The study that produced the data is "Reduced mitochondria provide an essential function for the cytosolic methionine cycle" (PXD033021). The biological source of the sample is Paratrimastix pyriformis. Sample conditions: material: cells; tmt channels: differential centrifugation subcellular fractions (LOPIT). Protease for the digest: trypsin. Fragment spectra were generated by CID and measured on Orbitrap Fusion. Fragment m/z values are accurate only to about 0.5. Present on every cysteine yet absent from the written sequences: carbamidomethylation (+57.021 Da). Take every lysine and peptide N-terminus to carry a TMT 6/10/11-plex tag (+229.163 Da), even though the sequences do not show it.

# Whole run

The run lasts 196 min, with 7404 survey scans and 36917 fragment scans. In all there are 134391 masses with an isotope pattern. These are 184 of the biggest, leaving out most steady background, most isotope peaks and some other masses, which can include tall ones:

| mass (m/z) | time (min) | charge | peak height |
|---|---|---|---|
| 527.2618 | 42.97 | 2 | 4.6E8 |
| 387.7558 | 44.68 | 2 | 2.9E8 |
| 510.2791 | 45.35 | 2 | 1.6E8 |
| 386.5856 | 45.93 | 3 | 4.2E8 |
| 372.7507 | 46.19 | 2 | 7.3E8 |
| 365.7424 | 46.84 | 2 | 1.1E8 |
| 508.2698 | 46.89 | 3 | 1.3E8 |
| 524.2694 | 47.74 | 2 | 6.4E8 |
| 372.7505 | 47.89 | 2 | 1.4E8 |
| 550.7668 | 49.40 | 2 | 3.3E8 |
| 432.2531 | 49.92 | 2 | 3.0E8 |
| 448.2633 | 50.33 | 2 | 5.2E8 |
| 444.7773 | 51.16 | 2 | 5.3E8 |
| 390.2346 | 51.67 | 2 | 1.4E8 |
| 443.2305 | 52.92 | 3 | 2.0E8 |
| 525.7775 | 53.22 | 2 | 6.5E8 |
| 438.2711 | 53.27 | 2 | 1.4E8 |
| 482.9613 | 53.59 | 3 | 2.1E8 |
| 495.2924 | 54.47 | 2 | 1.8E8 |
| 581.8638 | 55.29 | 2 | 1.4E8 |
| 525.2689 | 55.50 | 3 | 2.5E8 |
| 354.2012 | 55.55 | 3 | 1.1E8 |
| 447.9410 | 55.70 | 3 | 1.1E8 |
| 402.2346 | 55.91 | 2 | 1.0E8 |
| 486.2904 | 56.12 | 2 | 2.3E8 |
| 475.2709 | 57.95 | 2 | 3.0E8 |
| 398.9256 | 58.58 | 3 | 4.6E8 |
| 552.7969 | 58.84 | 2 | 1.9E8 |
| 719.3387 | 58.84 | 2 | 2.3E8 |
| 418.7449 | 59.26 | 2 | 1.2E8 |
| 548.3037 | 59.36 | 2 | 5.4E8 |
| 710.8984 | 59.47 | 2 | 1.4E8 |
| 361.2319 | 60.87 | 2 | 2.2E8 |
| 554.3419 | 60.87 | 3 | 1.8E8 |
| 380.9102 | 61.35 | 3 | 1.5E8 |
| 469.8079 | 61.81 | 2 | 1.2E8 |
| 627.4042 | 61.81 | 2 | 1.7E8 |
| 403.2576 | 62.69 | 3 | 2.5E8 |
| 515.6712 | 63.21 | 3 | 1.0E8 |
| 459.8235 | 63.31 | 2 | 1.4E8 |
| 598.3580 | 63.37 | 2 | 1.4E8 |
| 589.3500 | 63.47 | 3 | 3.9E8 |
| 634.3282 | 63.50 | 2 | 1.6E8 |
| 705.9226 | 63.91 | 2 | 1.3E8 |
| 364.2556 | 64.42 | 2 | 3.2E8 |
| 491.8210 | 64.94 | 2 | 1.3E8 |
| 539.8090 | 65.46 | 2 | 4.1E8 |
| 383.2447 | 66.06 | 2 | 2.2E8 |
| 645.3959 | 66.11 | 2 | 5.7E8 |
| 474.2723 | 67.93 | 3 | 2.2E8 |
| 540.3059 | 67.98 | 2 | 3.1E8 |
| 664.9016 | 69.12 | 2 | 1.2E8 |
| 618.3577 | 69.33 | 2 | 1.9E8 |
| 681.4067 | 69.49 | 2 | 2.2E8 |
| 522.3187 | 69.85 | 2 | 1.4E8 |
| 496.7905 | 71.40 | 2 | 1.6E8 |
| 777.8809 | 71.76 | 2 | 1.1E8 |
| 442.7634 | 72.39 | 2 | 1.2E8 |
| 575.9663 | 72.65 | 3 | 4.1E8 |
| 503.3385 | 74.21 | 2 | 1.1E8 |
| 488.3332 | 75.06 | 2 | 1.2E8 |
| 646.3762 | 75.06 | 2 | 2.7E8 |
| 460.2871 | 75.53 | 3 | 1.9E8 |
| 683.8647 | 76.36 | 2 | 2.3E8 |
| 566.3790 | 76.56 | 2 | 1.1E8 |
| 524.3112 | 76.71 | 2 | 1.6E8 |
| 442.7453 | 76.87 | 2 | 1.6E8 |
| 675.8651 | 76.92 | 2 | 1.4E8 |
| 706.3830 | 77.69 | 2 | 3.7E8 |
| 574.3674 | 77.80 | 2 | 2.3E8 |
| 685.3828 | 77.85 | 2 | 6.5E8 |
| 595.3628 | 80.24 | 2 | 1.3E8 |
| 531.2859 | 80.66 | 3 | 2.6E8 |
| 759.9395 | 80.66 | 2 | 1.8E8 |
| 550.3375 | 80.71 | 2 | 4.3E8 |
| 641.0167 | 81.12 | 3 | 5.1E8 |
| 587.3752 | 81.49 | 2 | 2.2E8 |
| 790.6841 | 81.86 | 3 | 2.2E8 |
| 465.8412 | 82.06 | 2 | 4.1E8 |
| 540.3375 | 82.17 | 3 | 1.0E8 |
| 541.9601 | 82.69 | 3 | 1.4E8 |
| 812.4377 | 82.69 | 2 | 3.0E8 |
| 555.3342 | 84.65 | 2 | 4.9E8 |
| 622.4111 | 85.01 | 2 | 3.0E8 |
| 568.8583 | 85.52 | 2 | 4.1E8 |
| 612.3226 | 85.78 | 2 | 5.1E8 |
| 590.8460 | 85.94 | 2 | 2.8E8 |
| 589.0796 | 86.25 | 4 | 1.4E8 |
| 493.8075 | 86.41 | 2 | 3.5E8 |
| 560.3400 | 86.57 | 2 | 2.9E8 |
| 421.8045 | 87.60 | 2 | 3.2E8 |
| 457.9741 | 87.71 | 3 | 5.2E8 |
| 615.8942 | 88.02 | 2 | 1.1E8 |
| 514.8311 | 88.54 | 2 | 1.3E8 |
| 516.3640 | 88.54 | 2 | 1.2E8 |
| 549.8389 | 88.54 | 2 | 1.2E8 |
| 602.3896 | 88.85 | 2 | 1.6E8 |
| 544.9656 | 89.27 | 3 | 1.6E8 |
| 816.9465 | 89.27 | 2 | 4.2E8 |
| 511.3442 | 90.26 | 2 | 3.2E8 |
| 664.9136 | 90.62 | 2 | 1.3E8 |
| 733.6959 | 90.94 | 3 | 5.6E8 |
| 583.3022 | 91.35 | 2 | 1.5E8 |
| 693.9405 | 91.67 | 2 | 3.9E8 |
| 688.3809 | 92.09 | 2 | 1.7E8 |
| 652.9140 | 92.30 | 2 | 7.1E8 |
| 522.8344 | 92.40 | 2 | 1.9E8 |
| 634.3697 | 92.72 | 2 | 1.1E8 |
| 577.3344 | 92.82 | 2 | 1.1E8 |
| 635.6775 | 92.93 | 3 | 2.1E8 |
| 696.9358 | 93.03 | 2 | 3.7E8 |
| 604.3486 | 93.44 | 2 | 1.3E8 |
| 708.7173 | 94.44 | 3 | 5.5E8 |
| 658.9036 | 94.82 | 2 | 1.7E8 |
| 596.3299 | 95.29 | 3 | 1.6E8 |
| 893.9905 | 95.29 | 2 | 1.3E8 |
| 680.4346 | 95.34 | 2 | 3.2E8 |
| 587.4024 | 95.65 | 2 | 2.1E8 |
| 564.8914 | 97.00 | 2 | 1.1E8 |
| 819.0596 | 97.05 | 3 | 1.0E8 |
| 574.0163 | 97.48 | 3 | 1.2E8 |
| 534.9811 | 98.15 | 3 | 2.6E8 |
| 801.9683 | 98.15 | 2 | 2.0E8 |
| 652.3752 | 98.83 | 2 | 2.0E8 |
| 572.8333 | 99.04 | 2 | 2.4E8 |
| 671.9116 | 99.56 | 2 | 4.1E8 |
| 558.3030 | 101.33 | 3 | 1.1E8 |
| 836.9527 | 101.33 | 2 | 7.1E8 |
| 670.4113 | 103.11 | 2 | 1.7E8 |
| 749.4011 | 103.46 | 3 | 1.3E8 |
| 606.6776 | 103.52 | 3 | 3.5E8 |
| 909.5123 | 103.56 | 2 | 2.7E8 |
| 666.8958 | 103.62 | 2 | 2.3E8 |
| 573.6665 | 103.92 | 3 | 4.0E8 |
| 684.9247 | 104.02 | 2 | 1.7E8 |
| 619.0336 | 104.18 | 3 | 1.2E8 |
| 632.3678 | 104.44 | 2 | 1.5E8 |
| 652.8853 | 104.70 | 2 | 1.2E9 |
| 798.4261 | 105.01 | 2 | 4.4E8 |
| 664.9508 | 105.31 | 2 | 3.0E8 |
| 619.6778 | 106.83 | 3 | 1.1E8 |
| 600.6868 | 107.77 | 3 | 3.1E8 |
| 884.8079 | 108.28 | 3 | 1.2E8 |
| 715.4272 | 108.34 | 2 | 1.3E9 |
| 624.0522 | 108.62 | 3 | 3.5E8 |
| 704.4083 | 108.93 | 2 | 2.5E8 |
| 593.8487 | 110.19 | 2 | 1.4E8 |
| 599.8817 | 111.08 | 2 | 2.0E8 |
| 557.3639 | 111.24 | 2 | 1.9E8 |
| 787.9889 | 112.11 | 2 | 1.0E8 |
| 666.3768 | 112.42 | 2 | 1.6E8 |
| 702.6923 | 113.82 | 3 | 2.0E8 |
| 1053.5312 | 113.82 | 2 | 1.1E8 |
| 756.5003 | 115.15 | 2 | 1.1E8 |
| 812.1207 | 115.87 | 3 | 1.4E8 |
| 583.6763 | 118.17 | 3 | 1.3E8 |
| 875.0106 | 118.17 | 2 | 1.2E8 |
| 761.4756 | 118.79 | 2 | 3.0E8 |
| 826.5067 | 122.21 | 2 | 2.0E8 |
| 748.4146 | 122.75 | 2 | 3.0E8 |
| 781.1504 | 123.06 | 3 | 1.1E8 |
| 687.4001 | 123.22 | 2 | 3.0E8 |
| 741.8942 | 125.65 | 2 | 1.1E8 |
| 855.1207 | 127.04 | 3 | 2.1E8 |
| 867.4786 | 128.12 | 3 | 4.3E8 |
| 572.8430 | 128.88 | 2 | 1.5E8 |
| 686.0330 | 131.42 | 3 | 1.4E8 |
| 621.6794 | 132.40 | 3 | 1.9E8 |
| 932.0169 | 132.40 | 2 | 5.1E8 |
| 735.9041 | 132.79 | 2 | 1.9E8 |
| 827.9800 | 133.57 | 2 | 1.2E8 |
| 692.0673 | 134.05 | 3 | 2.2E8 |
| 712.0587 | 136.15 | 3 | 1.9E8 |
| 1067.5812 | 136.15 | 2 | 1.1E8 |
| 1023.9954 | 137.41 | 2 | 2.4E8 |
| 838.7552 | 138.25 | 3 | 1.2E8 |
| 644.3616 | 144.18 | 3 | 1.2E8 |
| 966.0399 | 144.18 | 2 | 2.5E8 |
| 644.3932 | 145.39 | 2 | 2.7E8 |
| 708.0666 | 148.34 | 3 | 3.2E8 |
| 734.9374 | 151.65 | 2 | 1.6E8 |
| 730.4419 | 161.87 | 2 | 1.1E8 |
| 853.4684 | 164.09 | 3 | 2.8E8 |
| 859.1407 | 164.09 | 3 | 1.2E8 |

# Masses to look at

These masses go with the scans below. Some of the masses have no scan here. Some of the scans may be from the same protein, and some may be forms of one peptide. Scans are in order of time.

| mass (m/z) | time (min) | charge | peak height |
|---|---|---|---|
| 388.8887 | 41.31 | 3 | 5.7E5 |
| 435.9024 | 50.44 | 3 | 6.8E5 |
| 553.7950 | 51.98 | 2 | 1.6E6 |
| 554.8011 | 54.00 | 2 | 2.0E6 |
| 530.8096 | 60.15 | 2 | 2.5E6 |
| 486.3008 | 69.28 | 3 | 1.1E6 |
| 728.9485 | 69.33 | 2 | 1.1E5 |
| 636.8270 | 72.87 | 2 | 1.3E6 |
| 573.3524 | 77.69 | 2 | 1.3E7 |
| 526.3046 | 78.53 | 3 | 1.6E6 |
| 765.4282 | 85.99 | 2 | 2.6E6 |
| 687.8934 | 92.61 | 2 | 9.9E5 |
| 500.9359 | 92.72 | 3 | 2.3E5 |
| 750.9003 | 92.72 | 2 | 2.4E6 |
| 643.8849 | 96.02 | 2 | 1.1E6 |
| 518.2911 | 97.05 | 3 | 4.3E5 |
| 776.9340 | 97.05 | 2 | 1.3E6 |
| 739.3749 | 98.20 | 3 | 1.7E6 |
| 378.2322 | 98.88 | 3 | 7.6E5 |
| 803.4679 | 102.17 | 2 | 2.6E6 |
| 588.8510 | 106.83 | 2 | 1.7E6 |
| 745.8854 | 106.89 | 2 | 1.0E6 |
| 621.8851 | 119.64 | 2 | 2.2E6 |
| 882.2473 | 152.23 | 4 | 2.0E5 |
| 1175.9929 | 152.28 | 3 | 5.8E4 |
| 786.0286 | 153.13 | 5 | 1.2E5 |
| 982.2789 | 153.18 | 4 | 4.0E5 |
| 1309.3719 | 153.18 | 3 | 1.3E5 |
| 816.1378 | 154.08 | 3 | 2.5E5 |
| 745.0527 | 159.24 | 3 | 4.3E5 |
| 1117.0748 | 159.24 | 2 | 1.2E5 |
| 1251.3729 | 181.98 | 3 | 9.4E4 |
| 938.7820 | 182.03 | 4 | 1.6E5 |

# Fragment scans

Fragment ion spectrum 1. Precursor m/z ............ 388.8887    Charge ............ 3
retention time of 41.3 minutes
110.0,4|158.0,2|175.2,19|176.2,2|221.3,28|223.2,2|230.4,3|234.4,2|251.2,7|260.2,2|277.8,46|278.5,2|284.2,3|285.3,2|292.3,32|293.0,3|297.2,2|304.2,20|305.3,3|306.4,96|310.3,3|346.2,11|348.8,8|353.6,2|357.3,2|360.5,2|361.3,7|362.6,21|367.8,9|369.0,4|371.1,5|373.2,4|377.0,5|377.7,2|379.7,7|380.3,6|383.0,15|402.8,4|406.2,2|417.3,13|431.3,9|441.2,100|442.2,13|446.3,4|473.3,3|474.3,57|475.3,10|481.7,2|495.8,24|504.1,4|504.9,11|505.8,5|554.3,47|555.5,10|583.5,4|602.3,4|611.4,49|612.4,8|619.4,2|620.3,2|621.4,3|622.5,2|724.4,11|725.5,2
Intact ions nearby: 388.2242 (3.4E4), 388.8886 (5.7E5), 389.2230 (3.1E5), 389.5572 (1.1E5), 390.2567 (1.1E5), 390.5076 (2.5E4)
Fragment annotation: 175.2 [y1], 304.2 [y2], 441.2 [y3], 221.3 [y3++], 554.3 [y4], 277.8 [y4++], 346.2 [y5++], 402.8 [y6++], 361.3 [b1], 474.3 [b2], 611.4 [b3], 306.4 [b3++], 724.4 [b4], 362.6 [b4++], 431.3 [b5++], 495.8 [b6++], 446.3 [a2], 383.0 [p-H2O+++], 110.0 [Imm-H], 442.2 [y3 13C], 475.3 [b2 13C], 555.5 [y4 13C], 612.4 [b3 13C], 725.5 [b4 13C]
Putative peptide: MIHLHER
Match confidence: 0.99
Source protein: E3 ubiquitin-protein ligase (PAPYR_5673, A0ABQ8UGX6)

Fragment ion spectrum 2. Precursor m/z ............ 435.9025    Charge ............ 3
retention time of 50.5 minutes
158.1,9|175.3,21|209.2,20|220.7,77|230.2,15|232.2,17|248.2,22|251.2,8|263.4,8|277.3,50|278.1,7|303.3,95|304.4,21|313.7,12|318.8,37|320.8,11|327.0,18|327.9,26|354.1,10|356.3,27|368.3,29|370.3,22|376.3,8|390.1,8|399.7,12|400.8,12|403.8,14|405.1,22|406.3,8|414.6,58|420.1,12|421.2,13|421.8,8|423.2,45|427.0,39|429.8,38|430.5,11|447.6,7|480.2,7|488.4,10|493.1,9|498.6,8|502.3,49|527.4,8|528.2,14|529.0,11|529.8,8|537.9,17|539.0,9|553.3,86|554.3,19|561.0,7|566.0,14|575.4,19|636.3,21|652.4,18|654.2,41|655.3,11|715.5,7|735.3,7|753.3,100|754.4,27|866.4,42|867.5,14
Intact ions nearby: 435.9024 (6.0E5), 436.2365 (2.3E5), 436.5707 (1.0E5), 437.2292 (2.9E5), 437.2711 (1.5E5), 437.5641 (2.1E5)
Fragment annotation: 232.2 [y2], 303.3 [y3], 220.7 [y4++], 277.3 [y5++], 652.4 [y6], 390.1 [b1], 654.2 [b3], 866.4 [b5], 502.3 [b6++], 537.9 [b7++], 158.1 [y1-NH3], 636.3 [b3-H2O], 368.3 [b4-H2O++ or y7-H2O++], 553.3 [y5 or b2], 753.3 [b4 or y7], 429.8 [p-H2O+++], 655.3 [b3 13C], 867.5 [b5 13C]
Putative peptide: CYTVIHAGR
Match confidence: 0.99
Source protein: E3 ubiquitin-protein ligase (PAPYR_5673, A0ABQ8UGX6)

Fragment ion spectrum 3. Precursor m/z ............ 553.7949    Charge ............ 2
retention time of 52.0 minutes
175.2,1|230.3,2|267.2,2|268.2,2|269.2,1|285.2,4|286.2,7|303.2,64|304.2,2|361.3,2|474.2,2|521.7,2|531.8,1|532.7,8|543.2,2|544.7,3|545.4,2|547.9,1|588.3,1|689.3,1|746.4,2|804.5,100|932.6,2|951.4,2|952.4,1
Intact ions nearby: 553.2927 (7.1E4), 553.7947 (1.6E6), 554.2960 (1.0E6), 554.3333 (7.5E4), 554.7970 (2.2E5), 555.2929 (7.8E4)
Fragment annotation: 303.2 [y2], 474.2 [b2], 804.5 [b5], 932.6 [b6], 285.2 [y2-H2O], 286.2 [y2-NH3], 544.7 [p-H2O++]
Putative peptide: MLNTDQR
Match confidence: 0.90
Source protein: E3 ubiquitin-protein ligase (PAPYR_5673, A0ABQ8UGX6)

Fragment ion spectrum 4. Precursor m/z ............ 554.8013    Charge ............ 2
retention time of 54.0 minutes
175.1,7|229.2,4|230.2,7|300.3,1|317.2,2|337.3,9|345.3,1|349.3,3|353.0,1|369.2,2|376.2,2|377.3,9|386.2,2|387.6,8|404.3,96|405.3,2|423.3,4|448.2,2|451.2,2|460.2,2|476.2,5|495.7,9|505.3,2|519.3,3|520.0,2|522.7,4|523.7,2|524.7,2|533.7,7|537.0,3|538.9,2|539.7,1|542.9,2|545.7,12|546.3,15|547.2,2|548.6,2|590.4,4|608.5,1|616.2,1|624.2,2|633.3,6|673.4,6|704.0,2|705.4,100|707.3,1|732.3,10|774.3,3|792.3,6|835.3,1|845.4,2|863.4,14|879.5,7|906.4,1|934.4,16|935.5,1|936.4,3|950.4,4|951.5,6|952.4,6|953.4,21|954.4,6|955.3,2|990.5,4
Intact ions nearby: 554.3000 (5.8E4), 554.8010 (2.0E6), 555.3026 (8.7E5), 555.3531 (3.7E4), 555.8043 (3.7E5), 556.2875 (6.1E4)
Fragment annotation: 175.1 [y1], 404.3 [y4], 519.3 [y5], 633.3 [y6], 732.3 [y7], 377.3 [b1], 476.2 [b2], 590.4 [b3], 705.4 [b4], 792.3 [b5], 863.4 [b6], 934.4 [b7], 229.2 [y2-NH3], 774.3 [b5-H2O], 349.3 [a1], 448.2 [a2], 545.7 [p-H2O++], 405.3 [y4 13C], 935.5 [b7 13C]
Putative peptide: FVNDSAAR
Match confidence: 0.99
Source protein: E3 ubiquitin-protein ligase (PAPYR_5673, A0ABQ8UGX6)

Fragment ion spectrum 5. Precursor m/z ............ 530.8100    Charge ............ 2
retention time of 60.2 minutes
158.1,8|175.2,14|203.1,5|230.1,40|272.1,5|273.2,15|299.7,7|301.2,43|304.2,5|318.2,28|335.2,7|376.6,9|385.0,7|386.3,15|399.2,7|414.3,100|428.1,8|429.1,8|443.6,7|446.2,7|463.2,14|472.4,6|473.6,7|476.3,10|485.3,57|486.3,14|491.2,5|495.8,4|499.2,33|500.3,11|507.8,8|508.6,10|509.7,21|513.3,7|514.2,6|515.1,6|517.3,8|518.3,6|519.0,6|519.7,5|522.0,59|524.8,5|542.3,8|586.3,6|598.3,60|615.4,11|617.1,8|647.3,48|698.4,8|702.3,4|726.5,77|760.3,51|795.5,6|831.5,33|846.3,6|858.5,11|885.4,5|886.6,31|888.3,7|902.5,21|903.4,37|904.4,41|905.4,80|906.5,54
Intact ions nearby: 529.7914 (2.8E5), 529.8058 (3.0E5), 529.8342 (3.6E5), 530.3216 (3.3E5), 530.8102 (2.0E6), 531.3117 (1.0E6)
Fragment annotation: 175.2 [y1], 335.2 [y2], 463.2 [y3], 647.3 [y5], 760.3 [y6], 301.2 [b1], 414.3 [b2], 598.3 [b4], 726.5 [b5], 886.6 [b6], 158.1 [y1-NH3], 318.2 [y2-NH3], 446.2 [y3-NH3], 517.3 [y4-NH3], 273.2 [a1], 386.3 [a2], 858.5 [a6], 522.0 [p-H2O++]
Putative peptide: ALLAQCR
Match confidence: 0.75
Source protein: E3 ubiquitin-protein ligase (PAPYR_5673, A0ABQ8UGX6), if the peptide is right

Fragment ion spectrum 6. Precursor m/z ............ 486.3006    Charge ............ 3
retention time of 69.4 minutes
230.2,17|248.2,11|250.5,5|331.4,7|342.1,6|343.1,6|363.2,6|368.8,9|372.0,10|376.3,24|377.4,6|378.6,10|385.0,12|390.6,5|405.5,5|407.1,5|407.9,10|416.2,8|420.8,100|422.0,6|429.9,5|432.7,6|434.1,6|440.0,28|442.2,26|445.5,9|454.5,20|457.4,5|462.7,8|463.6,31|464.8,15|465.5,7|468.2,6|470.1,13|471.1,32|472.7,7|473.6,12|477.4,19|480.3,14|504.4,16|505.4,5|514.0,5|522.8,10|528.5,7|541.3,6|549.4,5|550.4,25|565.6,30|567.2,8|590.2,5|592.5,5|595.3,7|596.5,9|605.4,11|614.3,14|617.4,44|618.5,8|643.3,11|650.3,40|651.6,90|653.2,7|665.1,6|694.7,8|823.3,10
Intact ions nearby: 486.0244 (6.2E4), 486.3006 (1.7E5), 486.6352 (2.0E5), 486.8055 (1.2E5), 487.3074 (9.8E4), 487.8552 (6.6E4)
Fragment annotation: 376.3 [y1], 504.4 [y2], 617.4 [y3], 596.5 [b3], 363.2 [b4++], 420.8 [b5++], 477.4 [b6++], 541.3 [b7++], 377.4 [y1 13C], 505.4 [y2 13C], 618.5 [y3 13C]
Putative peptide: LRPEDLQK
Match confidence: 0.99
Source protein: E3 ubiquitin-protein ligase (PAPYR_5673, A0ABQ8UGX6)

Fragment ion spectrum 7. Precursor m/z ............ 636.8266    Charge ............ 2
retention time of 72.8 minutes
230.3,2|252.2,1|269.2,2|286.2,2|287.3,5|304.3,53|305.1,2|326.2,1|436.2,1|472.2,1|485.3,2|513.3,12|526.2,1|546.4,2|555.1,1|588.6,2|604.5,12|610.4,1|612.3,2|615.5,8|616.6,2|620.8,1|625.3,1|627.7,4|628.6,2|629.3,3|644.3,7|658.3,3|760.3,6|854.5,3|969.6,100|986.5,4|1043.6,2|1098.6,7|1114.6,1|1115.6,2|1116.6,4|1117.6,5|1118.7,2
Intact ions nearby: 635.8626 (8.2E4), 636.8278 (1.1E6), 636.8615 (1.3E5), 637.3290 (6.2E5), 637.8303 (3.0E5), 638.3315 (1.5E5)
Fragment annotation: 304.3 [y2], 629.3 [y5], 760.3 [y6], 986.5 [y8], 287.3 [b1], 513.3 [b3], 644.3 [b4], 854.5 [b6], 969.6 [b7], 1098.6 [b8], 286.2 [y2-H2O], 627.7 [p-H2O++]
Putative peptide: GPEMPLDER
Match confidence: 0.99
Source protein: E3 ubiquitin-protein ligase (PAPYR_5673, A0ABQ8UGX6)

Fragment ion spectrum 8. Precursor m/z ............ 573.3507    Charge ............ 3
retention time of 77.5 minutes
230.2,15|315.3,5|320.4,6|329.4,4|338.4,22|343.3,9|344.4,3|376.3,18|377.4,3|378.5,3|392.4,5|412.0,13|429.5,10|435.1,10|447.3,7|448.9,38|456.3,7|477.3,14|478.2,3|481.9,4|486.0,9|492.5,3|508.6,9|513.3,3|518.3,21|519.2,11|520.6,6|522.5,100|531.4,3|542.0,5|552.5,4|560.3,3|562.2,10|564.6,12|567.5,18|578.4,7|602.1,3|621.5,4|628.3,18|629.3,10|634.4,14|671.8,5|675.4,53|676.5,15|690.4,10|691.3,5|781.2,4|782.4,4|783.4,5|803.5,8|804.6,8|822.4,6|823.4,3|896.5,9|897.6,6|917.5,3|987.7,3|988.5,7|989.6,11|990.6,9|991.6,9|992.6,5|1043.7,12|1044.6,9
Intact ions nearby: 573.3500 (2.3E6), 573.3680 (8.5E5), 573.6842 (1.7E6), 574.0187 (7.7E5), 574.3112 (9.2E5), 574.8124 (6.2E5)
Fragment annotation: 376.3 [y1], 477.3 [y2], 578.4 [y3], 675.4 [y4], 338.4 [y4++], 412.0 [y5++], 518.3 [y7++], 783.4 [b6], 392.4 [b6++], 896.5 [b7], 448.9 [b7++], 1043.7 [b8], 522.5 [b8++], 621.5 [b10++], 560.3 [y3-H2O], 917.5 [y6-H2O], 567.5 [p-H2O+++], 377.4 [y1 13C], 478.2 [y2 13C], 676.5 [y4 13C], 897.6 [b7 13C], 1044.6 [b8 13C]
Putative peptide: RPSGGVLFPTTK
Match confidence: 0.95
Source protein: E3 ubiquitin-protein ligase (PAPYR_5673, A0ABQ8UGX6)

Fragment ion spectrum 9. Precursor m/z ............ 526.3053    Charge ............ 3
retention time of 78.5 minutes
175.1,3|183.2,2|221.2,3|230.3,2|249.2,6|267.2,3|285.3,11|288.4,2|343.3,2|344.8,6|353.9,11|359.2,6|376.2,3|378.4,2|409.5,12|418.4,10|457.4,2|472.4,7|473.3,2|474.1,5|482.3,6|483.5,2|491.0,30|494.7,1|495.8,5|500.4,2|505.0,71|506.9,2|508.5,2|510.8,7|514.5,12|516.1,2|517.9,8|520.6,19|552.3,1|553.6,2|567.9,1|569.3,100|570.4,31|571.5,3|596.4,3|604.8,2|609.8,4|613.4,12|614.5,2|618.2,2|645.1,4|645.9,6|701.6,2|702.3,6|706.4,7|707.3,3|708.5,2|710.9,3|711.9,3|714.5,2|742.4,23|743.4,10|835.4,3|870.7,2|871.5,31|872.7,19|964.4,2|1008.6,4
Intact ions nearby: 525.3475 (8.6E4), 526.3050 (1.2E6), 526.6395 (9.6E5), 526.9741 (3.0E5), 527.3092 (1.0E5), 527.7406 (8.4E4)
Fragment annotation: 175.1 [y1], 359.2 [y3], 472.4 [y4], 569.3 [y5], 285.3 [y5++], 706.4 [y6], 353.9 [y6++], 835.4 [y7], 418.4 [y7++], 964.4 [y8], 343.3 [b1], 613.4 [b4], 742.4 [b5], 871.5 [b6], 1008.6 [b7], 505.0 [b7++], 609.8 [b9++], 409.5 [y7-H2O++], 596.4 [b4-NH3], 520.6 [p-H2O+++], 473.3 [y4 13C], 570.4 [y5 13C], 614.5 [b4 13C], 707.3 [y6 13C], 743.4 [b5 13C]
Putative peptide: INGVEEHPLALR
Match confidence: 0.99
Source protein: E3 ubiquitin-protein ligase (PAPYR_5673, A0ABQ8UGX6)

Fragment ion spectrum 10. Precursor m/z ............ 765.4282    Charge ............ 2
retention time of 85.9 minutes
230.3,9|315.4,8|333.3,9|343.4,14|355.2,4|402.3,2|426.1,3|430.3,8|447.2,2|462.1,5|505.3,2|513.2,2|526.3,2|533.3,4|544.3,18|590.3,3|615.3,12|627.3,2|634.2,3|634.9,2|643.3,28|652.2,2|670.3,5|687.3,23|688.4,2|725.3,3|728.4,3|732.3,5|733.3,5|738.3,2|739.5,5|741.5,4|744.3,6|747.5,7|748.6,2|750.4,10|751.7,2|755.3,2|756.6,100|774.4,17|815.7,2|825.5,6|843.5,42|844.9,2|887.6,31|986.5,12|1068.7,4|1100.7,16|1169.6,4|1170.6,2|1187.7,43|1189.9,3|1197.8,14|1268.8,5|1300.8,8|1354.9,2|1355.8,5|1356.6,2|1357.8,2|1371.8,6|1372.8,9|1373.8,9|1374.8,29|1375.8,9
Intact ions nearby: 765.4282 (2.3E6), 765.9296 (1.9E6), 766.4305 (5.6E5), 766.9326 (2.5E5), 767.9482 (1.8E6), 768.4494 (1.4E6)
Fragment annotation: 333.3 [y3], 462.1 [y4], 590.3 [y5], 687.3 [y6], 774.4 [y7], 887.6 [y8], 986.5 [y9], 1100.7 [y10], 1187.7 [y11], 343.4 [b1], 430.3 [b2], 544.3 [b3], 643.3 [b4], 843.5 [b6], 1068.7 [b8], 1197.8 [b9], 1268.8 [b10], 1355.8 [b11], 670.3 [y6-NH3], 526.3 [b3-H2O], 739.5 [b5-NH3], 825.5 [b6-H2O], 615.3 [a4], 728.4 [a5], 688.4 [y6 13C]
Putative peptide: LSNVLSPQEASR
Match confidence: 0.99
Source protein: E3 ubiquitin-protein ligase (PAPYR_5673, A0ABQ8UGX6)

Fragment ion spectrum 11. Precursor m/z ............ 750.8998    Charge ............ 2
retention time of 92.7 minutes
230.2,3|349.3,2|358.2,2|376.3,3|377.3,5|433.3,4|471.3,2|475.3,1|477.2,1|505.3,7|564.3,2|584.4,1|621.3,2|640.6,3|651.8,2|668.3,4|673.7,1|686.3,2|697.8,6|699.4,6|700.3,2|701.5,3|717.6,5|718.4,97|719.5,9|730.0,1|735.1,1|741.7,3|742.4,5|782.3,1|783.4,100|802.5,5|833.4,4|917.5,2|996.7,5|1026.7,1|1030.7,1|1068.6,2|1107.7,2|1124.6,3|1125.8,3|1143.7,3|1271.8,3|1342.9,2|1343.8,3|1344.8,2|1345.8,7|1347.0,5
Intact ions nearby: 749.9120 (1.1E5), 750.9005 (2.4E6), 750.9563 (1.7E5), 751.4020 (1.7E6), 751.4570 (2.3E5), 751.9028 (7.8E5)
Fragment annotation: 376.3 [y1], 433.3 [y2], 564.3 [y3], 718.4 [y5], 833.4 [y6], 996.7 [y7], 1124.6 [y8], 377.3 [b1], 505.3 [b2], 668.3 [b3], 783.4 [b4], 1068.6 [b7], 701.5 [y5-NH3], 349.3 [a1], 719.5 [y5 13C]
Putative peptide: FQYDPGMGK
Match confidence: 0.99
Source protein: E3 ubiquitin-protein ligase (PAPYR_5673, A0ABQ8UGX6)

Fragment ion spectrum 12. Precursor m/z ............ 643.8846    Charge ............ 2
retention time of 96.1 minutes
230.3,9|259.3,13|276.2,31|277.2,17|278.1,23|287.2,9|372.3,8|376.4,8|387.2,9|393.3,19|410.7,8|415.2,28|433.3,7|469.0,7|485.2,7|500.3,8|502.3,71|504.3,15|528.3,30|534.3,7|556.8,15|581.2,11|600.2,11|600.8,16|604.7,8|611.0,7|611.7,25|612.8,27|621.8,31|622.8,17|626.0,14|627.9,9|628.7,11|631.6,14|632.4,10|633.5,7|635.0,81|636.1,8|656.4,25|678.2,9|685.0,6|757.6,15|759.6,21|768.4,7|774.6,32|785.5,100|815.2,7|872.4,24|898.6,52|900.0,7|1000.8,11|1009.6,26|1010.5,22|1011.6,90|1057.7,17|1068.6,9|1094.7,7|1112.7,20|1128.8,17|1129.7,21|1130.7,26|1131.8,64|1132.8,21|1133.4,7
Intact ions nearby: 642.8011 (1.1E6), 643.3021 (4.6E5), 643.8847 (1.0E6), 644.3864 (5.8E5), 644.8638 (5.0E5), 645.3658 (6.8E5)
Fragment annotation: 276.2 [y2], 502.3 [y4], 759.6 [y6], 872.4 [y7], 287.2 [b1], 415.2 [b2], 528.3 [b3], 656.4 [b4], 785.5 [b5], 898.6 [b6], 1011.6 [b7], 1112.7 [b8], 485.2 [y4-NH3], 768.4 [b5-NH3], 1094.7 [b8-H2O], 259.3 [a1], 387.2 [a2], 500.3 [a3], 635.0 [p-H2O++]
Putative peptide: GQLQELLTR
Match confidence: 0.99
Source protein: E3 ubiquitin-protein ligase (PAPYR_5673, A0ABQ8UGX6)

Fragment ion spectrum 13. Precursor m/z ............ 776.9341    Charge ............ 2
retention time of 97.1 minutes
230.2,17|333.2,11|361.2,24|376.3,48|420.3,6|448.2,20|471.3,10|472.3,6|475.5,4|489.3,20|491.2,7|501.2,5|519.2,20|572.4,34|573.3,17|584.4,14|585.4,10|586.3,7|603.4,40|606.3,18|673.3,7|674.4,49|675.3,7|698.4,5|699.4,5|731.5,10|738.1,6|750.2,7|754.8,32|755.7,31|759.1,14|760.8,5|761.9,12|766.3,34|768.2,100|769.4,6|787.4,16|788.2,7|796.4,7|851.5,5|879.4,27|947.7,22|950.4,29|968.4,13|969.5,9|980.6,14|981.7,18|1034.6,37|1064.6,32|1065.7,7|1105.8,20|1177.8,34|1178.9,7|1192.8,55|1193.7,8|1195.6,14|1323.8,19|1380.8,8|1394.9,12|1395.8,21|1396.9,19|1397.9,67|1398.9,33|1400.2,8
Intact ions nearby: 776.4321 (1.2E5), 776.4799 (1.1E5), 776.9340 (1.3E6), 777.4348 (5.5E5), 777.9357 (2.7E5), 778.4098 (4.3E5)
Fragment annotation: 376.3 [y1], 489.3 [y2], 603.4 [y3], 674.4 [y4], 787.4 [y5], 947.7 [y6], 1034.6 [y7], 1192.8 [y9], 361.2 [b1], 448.2 [b2], 519.2 [b3], 606.3 [b4], 766.3 [b5], 879.4 [b6], 950.4 [b7], 1064.6 [b8], 471.3 [y2-H2O], 769.4 [y5-H2O], 501.2 [b3-H2O], 333.2 [a1], 420.3 [a2], 491.2 [a3], 851.5 [a6], 768.2 [p-H2O++], 675.3 [y4 13C], 1065.7 [b8 13C], 1193.7 [y9 13C]
Putative peptide: MSASCLANLK
Match confidence: 0.99
Source protein: E3 ubiquitin-protein ligase (PAPYR_5673, A0ABQ8UGX6)

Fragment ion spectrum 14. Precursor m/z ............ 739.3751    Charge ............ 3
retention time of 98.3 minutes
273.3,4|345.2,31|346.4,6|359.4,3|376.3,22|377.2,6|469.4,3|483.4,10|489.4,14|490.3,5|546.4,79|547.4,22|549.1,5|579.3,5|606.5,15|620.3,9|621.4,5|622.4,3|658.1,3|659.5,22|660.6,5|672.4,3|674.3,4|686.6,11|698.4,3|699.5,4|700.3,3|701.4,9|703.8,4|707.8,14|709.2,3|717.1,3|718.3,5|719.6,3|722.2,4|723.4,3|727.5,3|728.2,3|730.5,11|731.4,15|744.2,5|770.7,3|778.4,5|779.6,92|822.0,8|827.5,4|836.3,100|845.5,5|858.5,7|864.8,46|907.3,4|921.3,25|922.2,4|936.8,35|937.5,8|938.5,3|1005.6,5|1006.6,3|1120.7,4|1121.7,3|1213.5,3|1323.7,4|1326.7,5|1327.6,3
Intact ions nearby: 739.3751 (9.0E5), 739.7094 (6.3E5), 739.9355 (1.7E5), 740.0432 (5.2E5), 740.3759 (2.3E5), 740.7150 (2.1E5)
Fragment annotation: 376.3 [y1], 489.4 [y2], 546.4 [y3], 659.5 [y4], 730.5 [y5], 845.5 [y6], 1005.6 [y7], 936.8 [y15++], 345.2 [b1], 579.3 [b3], 483.4 [b7++], 606.5 [b9++], 686.6 [b10++], 779.6 [b12++], 836.3 [b13++], 864.8 [b14++], 921.3 [b15++], 827.5 [y6-H2O], 377.2 [y1 13C], 490.3 [y2 13C], 547.4 [y3 13C], 660.6 [y4 13C], 1006.6 [y7 13C]
Putative peptide: DPHSGLEMDCDAIGIK
Match confidence: 0.99
Source protein: E3 ubiquitin-protein ligase (PAPYR_5673, A0ABQ8UGX6)

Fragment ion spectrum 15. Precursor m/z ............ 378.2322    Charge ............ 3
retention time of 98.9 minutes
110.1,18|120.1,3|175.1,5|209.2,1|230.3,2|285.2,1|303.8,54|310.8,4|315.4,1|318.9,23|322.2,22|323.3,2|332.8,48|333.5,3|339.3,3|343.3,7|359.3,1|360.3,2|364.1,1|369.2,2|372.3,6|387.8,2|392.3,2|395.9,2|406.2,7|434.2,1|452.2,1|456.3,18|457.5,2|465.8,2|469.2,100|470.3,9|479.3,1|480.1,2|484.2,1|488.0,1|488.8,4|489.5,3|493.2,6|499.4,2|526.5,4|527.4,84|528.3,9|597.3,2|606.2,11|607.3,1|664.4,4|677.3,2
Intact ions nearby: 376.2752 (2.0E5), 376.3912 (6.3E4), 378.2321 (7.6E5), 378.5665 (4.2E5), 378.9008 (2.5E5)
Fragment annotation: 175.1 [y1], 322.2 [y2], 469.2 [y3], 606.2 [y4], 303.8 [y4++], 677.3 [y5], 339.3 [y5++], 343.3 [b1], 456.3 [b2], 527.4 [b3], 664.4 [b4], 332.8 [b4++], 406.2 [b5++], 372.3 [p-H2O+++], 110.1 [Imm-H], 120.1 [Imm-F], 457.5 [b2 13C], 470.3 [y3 13C], 528.3 [b3 13C], 607.3 [y4 13C]
Putative peptide: LLAHFFR
Match confidence: 0.99
Source protein: E3 ubiquitin-protein ligase (PAPYR_5673, A0ABQ8UGX6)

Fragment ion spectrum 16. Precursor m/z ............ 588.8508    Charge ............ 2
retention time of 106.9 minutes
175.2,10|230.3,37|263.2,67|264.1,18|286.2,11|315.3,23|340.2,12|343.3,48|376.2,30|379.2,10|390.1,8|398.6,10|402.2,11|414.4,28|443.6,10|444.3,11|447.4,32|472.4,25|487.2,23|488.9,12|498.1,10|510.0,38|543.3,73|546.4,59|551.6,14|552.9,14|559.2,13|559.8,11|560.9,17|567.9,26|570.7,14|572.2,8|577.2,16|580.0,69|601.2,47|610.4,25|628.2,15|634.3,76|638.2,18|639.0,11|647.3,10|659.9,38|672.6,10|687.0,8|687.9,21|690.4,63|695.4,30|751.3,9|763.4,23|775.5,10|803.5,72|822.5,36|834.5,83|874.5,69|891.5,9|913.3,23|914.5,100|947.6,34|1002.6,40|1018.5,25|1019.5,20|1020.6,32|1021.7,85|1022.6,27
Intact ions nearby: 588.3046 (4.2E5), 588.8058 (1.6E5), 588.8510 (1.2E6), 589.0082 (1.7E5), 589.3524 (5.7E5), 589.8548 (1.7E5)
Fragment annotation: 175.2 [y1], 487.2 [y4], 634.3 [y5], 763.4 [y6], 834.5 [y7], 343.3 [b1], 414.4 [b2], 543.3 [b3], 690.4 [b4], 803.5 [b5], 874.5 [b6], 1002.6 [b7], 286.2 [y2-NH3], 315.3 [a1], 775.5 [a5], 580.0 [p-H2O++]
Putative peptide: LAEFLAQR
Match confidence: 0.99
Source protein: E3 ubiquitin-protein ligase (PAPYR_5673, A0ABQ8UGX6)

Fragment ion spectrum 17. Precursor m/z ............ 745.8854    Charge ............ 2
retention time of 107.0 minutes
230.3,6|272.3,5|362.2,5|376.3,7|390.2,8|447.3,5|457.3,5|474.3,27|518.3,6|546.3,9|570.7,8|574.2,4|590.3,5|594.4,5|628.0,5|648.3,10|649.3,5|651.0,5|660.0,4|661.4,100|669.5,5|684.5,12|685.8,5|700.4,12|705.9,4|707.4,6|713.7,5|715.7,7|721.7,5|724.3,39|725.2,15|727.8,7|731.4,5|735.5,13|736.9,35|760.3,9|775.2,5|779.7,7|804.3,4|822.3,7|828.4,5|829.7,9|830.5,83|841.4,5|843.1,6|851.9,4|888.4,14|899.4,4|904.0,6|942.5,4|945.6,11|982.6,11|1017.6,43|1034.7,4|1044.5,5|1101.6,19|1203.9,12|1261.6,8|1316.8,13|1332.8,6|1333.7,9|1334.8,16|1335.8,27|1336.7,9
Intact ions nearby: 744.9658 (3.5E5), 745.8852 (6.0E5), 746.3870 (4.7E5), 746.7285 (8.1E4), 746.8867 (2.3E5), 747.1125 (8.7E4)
Fragment annotation: 474.3 [y3], 731.4 [y5], 830.5 [y6], 945.6 [y7], 1101.6 [y9], 390.2 [b1], 447.3 [b2], 546.3 [b3], 661.4 [b4], 760.3 [b5], 888.4 [b6], 1017.6 [b7], 1203.9 [b8], 1316.8 [b9], 457.3 [y3-NH3], 362.2 [a1], 518.3 [a3], 736.9 [p-H2O++]
Putative peptide: CGVDVQEWIR
Match confidence: 0.99
Source protein: E3 ubiquitin-protein ligase (PAPYR_5673, A0ABQ8UGX6)

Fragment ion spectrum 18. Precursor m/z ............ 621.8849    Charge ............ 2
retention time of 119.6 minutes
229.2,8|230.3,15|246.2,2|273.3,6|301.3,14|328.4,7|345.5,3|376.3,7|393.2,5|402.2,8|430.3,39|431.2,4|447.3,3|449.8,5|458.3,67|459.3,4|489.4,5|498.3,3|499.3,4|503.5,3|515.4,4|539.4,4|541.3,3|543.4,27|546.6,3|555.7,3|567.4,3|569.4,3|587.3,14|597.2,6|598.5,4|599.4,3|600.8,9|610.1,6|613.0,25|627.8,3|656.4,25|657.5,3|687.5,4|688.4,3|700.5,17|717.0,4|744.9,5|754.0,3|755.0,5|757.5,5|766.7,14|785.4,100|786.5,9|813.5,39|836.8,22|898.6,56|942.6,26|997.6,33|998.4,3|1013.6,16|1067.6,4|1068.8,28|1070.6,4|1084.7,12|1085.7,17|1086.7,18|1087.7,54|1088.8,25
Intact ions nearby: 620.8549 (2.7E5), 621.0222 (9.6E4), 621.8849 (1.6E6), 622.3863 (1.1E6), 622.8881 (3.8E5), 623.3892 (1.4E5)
Fragment annotation: 246.2 [y2], 458.3 [y4], 587.3 [y5], 700.5 [y6], 813.5 [y7], 942.6 [y8], 301.3 [b1], 430.3 [b2], 543.4 [b3], 656.4 [b4], 785.4 [b5], 898.6 [b6], 997.6 [b7], 229.2 [y2-NH3], 569.4 [y5-H2O], 273.3 [a1], 402.2 [a2], 515.4 [a3], 757.5 [a5], 613.0 [p-H2O++], 431.2 [b2 13C], 459.3 [y4 13C], 657.5 [b4 13C], 786.5 [b5 13C], 998.4 [b7 13C]
Putative peptide: AELIELVAR
Match confidence: 0.99
Source protein: E3 ubiquitin-protein ligase (PAPYR_5673, A0ABQ8UGX6)

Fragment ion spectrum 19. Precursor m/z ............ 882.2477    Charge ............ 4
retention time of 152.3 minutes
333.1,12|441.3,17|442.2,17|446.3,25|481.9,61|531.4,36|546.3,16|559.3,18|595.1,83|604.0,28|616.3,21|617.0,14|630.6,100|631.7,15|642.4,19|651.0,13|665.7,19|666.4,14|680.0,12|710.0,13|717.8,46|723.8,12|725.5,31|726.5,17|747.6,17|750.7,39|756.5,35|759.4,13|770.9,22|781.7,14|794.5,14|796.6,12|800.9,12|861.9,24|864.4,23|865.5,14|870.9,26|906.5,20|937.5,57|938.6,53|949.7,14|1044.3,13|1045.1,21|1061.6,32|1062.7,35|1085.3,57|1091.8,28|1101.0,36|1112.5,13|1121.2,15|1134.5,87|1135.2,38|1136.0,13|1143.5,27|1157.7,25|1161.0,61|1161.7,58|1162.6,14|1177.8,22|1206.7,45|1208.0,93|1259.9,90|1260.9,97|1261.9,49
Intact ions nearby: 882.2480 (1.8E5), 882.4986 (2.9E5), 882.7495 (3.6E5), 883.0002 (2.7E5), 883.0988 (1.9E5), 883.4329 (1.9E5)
Fragment annotation: 446.3 [y4], 642.4 [y6], 441.3 [y9++], 1091.8 [y11], 546.3 [y11++], 1259.9 [y13], 630.6 [y13++], 680.0 [y14++], 1112.5 [y25++], 1161.0 [y26++], 725.5 [b5], 937.5 [b7], 1206.7 [b10], 949.7 [b19++], 1134.5 [b23++], 726.5 [b5 13C]
Putative peptide: VIAPDPDPTAPPAAAAAAAAQAVPAPIPAAPVSIAR
Match confidence: 0.90
Source protein: E3 ubiquitin-protein ligase (PAPYR_5673, A0ABQ8UGX6)

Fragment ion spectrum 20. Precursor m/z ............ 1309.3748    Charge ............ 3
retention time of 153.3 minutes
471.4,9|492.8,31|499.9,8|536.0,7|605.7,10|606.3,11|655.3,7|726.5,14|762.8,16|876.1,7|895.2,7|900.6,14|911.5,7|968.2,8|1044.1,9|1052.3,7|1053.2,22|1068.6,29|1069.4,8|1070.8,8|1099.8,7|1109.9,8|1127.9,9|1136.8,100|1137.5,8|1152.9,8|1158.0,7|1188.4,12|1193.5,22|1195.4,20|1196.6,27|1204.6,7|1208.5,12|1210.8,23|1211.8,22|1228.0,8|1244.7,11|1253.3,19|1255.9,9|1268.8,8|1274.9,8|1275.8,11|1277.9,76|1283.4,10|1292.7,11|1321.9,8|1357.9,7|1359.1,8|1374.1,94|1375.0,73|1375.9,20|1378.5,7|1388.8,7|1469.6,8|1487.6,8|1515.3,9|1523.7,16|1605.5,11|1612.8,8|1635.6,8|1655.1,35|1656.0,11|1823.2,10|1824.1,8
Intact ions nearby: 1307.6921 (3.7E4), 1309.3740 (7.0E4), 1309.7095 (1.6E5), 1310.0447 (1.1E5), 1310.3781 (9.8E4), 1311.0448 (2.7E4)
Fragment annotation: 900.6 [y6], 1068.6 [y8], 1196.6 [y9], 1523.7 [y12], 876.1 [y14++], 911.5 [y15++], 1136.8 [y21++], 1359.1 [y25++], 726.5 [b4], 492.8 [b6++], 1210.8 [b8], 606.3 [b8++], 1374.1 [b9], 1655.1 [b12], 1823.2 [b14], 471.4 [y2-H2O], 1469.6 [b26-H2O++], 1193.5 [y22++ or b21-H2O++], 1069.4 [y8 13C], 1375.0 [b9 13C], 1656.0 [b12 13C], 1824.1 [b14 13C]
Putative peptide: HFLVEELLYPAIPAPGAGALNPDDQPAPEQGIK
Match confidence: 0.90
Source protein: E3 ubiquitin-protein ligase (PAPYR_5673, A0ABQ8UGX6)

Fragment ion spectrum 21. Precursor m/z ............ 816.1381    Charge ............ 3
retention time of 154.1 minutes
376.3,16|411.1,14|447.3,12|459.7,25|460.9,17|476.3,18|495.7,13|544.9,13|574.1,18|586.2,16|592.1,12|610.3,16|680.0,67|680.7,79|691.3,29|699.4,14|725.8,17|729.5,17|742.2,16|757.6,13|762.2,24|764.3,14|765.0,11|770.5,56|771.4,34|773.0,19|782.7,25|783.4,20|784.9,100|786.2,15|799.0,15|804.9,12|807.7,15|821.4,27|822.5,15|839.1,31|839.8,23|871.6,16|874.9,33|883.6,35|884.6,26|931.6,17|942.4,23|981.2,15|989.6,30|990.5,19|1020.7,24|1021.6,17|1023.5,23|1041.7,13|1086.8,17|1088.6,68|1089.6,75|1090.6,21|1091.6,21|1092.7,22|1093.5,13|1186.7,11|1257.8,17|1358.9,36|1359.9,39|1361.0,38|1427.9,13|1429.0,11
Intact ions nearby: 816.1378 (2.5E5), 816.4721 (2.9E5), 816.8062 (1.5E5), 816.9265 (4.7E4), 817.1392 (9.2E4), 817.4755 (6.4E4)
Fragment annotation: 699.4 [y6], 770.5 [y7], 883.6 [y8], 1020.7 [y9], 1091.6 [y10], 1358.9 [y13], 680.0 [y13++], 729.5 [y14++], 821.4 [b6], 989.6 [b8], 1088.6 [b9], 782.7 [b14++], 839.1 [b15++], 874.9 [b16++], 771.4 [y7 13C], 822.5 [b6 13C], 990.5 [b8 13C], 1021.6 [y9 13C], 1359.9 [y13 13C]
Putative peptide: LCGGFGPAVPGLAHLALVLAQR
Match confidence: 0.99
Source protein: E3 ubiquitin-protein ligase (PAPYR_5673, A0ABQ8UGX6)

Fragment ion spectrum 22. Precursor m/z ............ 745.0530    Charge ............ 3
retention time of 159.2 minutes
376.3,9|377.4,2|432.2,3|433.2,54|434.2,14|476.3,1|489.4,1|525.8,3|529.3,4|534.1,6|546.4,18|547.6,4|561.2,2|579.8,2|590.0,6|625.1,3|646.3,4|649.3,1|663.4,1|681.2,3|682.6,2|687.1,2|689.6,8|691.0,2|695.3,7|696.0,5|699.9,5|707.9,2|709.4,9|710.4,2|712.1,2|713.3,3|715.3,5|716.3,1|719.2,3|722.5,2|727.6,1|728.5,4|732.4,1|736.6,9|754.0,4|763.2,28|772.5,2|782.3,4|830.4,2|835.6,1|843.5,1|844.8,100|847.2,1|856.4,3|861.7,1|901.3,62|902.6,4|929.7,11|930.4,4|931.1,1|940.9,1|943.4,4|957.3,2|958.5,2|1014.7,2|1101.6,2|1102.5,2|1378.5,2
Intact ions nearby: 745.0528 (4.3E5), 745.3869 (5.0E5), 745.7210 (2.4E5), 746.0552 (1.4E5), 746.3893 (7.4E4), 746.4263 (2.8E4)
Fragment annotation: 376.3 [y1], 433.2 [y2], 546.4 [y3], 709.4 [y4], 856.4 [y5], 695.3 [y9++], 715.3 [b4], 763.2 [b10++], 844.8 [b11++], 901.3 [b12++], 929.7 [b13++], 754.0 [b10-H2O++], 377.4 [y1 13C], 434.2 [y2 13C], 547.6 [y3 13C], 710.4 [y4 13C], 716.3 [b4 13C]
Putative peptide: DALWEPCFEFYLGK
Match confidence: 0.99
Source protein: E3 ubiquitin-protein ligase (PAPYR_5673, A0ABQ8UGX6)

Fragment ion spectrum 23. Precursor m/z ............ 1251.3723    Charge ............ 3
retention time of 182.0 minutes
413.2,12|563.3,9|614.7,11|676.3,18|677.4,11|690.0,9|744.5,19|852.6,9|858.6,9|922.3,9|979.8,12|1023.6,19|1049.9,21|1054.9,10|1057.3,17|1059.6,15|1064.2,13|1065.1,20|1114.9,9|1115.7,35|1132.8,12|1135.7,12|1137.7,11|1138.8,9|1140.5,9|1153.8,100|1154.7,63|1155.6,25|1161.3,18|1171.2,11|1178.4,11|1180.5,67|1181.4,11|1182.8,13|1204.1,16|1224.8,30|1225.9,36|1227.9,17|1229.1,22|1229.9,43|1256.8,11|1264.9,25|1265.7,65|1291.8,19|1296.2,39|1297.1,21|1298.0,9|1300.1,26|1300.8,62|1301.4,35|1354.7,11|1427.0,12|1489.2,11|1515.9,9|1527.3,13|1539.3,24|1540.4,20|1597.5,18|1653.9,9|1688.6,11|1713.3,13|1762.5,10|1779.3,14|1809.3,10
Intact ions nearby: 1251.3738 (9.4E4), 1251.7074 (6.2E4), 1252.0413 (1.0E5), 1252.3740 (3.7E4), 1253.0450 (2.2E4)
Fragment annotation: 744.5 [y5], 1153.8 [y9], 1224.8 [y10], 1161.3 [y21++], 1354.7 [y24++], 1539.3 [y28++], 1688.6 [y31++], 676.3 [b4], 979.8 [b16++], 1114.9 [b19++], 1229.1 [b21++], 1264.9 [b22++], 1300.1 [b23++], 1653.9 [b30++], 1135.7 [y9-H2O], 1154.7 [y9 13C]
Putative peptide: FLADASNPDRDIVSQVSALEVAAPQALALLAK
Match confidence: 0.90
Source protein: E3 ubiquitin-protein ligase (PAPYR_5673, A0ABQ8UGX6)

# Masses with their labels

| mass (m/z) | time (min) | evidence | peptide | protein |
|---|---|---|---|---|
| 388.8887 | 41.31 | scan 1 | MIHLHER | E3 ubiquitin-protein ligase (A0ABQ8UGX6) |
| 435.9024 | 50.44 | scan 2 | CYTVIHAGR | E3 ubiquitin-protein ligase (A0ABQ8UGX6) |
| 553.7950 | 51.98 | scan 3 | MLNTDQR | E3 ubiquitin-protein ligase (A0ABQ8UGX6) |
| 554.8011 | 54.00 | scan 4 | FVNDSAAR | E3 ubiquitin-protein ligase (A0ABQ8UGX6) |
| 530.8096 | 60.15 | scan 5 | ALLAQCR (uncertain) | E3 ubiquitin-protein ligase (A0ABQ8UGX6), if the peptide is right |
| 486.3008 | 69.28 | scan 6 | LRPEDLQK | E3 ubiquitin-protein ligase (A0ABQ8UGX6) |
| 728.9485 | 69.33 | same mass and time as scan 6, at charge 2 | LRPEDLQK | E3 ubiquitin-protein ligase (A0ABQ8UGX6) |
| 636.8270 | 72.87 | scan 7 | GPEMPLDER | E3 ubiquitin-protein ligase (A0ABQ8UGX6) |
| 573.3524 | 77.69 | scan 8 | RPSGGVLFPTTK | E3 ubiquitin-protein ligase (A0ABQ8UGX6) |
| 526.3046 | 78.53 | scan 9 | INGVEEHPLALR | E3 ubiquitin-protein ligase (A0ABQ8UGX6) |
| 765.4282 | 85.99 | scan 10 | LSNVLSPQEASR | E3 ubiquitin-protein ligase (A0ABQ8UGX6) |
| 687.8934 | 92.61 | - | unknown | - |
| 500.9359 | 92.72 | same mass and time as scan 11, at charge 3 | FQYDPGMGK | E3 ubiquitin-protein ligase (A0ABQ8UGX6) |
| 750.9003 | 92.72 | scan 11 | FQYDPGMGK | E3 ubiquitin-protein ligase (A0ABQ8UGX6) |
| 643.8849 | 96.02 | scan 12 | GQLQELLTR | E3 ubiquitin-protein ligase (A0ABQ8UGX6) |
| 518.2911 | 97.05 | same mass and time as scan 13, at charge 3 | MSASCLANLK | E3 ubiquitin-protein ligase (A0ABQ8UGX6) |
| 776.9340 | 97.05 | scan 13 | MSASCLANLK | E3 ubiquitin-protein ligase (A0ABQ8UGX6) |
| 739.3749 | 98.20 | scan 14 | DPHSGLEMDCDAIGIK | E3 ubiquitin-protein ligase (A0ABQ8UGX6) |
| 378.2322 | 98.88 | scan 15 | LLAHFFR | E3 ubiquitin-protein ligase (A0ABQ8UGX6) |
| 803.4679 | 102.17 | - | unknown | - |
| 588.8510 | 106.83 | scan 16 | LAEFLAQR | E3 ubiquitin-protein ligase (A0ABQ8UGX6) |
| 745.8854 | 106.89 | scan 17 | CGVDVQEWIR | E3 ubiquitin-protein ligase (A0ABQ8UGX6) |
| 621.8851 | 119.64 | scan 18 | AELIELVAR | E3 ubiquitin-protein ligase (A0ABQ8UGX6) |
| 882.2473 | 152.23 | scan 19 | VIAPDPDPTAPPAAAAAAAAQAVPAPIPAAPVSIAR | E3 ubiquitin-protein ligase (A0ABQ8UGX6) |
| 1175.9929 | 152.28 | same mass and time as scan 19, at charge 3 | VIAPDPDPTAPPAAAAAAAAQAVPAPIPAAPVSIAR | E3 ubiquitin-protein ligase (A0ABQ8UGX6) |
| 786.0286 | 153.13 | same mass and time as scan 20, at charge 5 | HFLVEELLYPAIPAPGAGALNPDDQPAPEQGIK | E3 ubiquitin-protein ligase (A0ABQ8UGX6) |
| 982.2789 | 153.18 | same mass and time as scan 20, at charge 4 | HFLVEELLYPAIPAPGAGALNPDDQPAPEQGIK | E3 ubiquitin-protein ligase (A0ABQ8UGX6) |
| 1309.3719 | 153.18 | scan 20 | HFLVEELLYPAIPAPGAGALNPDDQPAPEQGIK | E3 ubiquitin-protein ligase (A0ABQ8UGX6) |
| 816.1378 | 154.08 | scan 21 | LCGGFGPAVPGLAHLALVLAQR | E3 ubiquitin-protein ligase (A0ABQ8UGX6) |
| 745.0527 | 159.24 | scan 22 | DALWEPCFEFYLGK | E3 ubiquitin-protein ligase (A0ABQ8UGX6) |
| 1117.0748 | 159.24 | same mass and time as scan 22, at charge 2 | DALWEPCFEFYLGK | E3 ubiquitin-protein ligase (A0ABQ8UGX6) |
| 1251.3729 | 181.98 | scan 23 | FLADASNPDRDIVSQVSALEVAAPQALALLAK | E3 ubiquitin-protein ligase (A0ABQ8UGX6) |
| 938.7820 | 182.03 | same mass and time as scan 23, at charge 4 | FLADASNPDRDIVSQVSALEVAAPQALALLAK | E3 ubiquitin-protein ligase (A0ABQ8UGX6) |

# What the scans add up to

- Scans 1, 2, 3, 4, 6, 7, 8, 9, 10, 11, 12, 13, 14, 15, 16, 17, 18, 19, 20, 21, 22 and 23: 22 peptides of E3 ubiquitin-protein ligase (PAPYR_5673, A0ABQ8UGX6). These scans cover residues 455-464, 984-992, 1503-1511, 1769-1800, 1929-1940, 1949-1957, 1985-1991, 2362-2368, 2883-2889, 3382-3391, 3426-3461, 3591-3604, 3823-3830, 4007-4048, 4666-4677, 4846-4853, 4878-4899, 4950-4957, 5032-5047, 5239-5250 and 5668-5676 of its 5991 residues. Scan 5 may belong here too.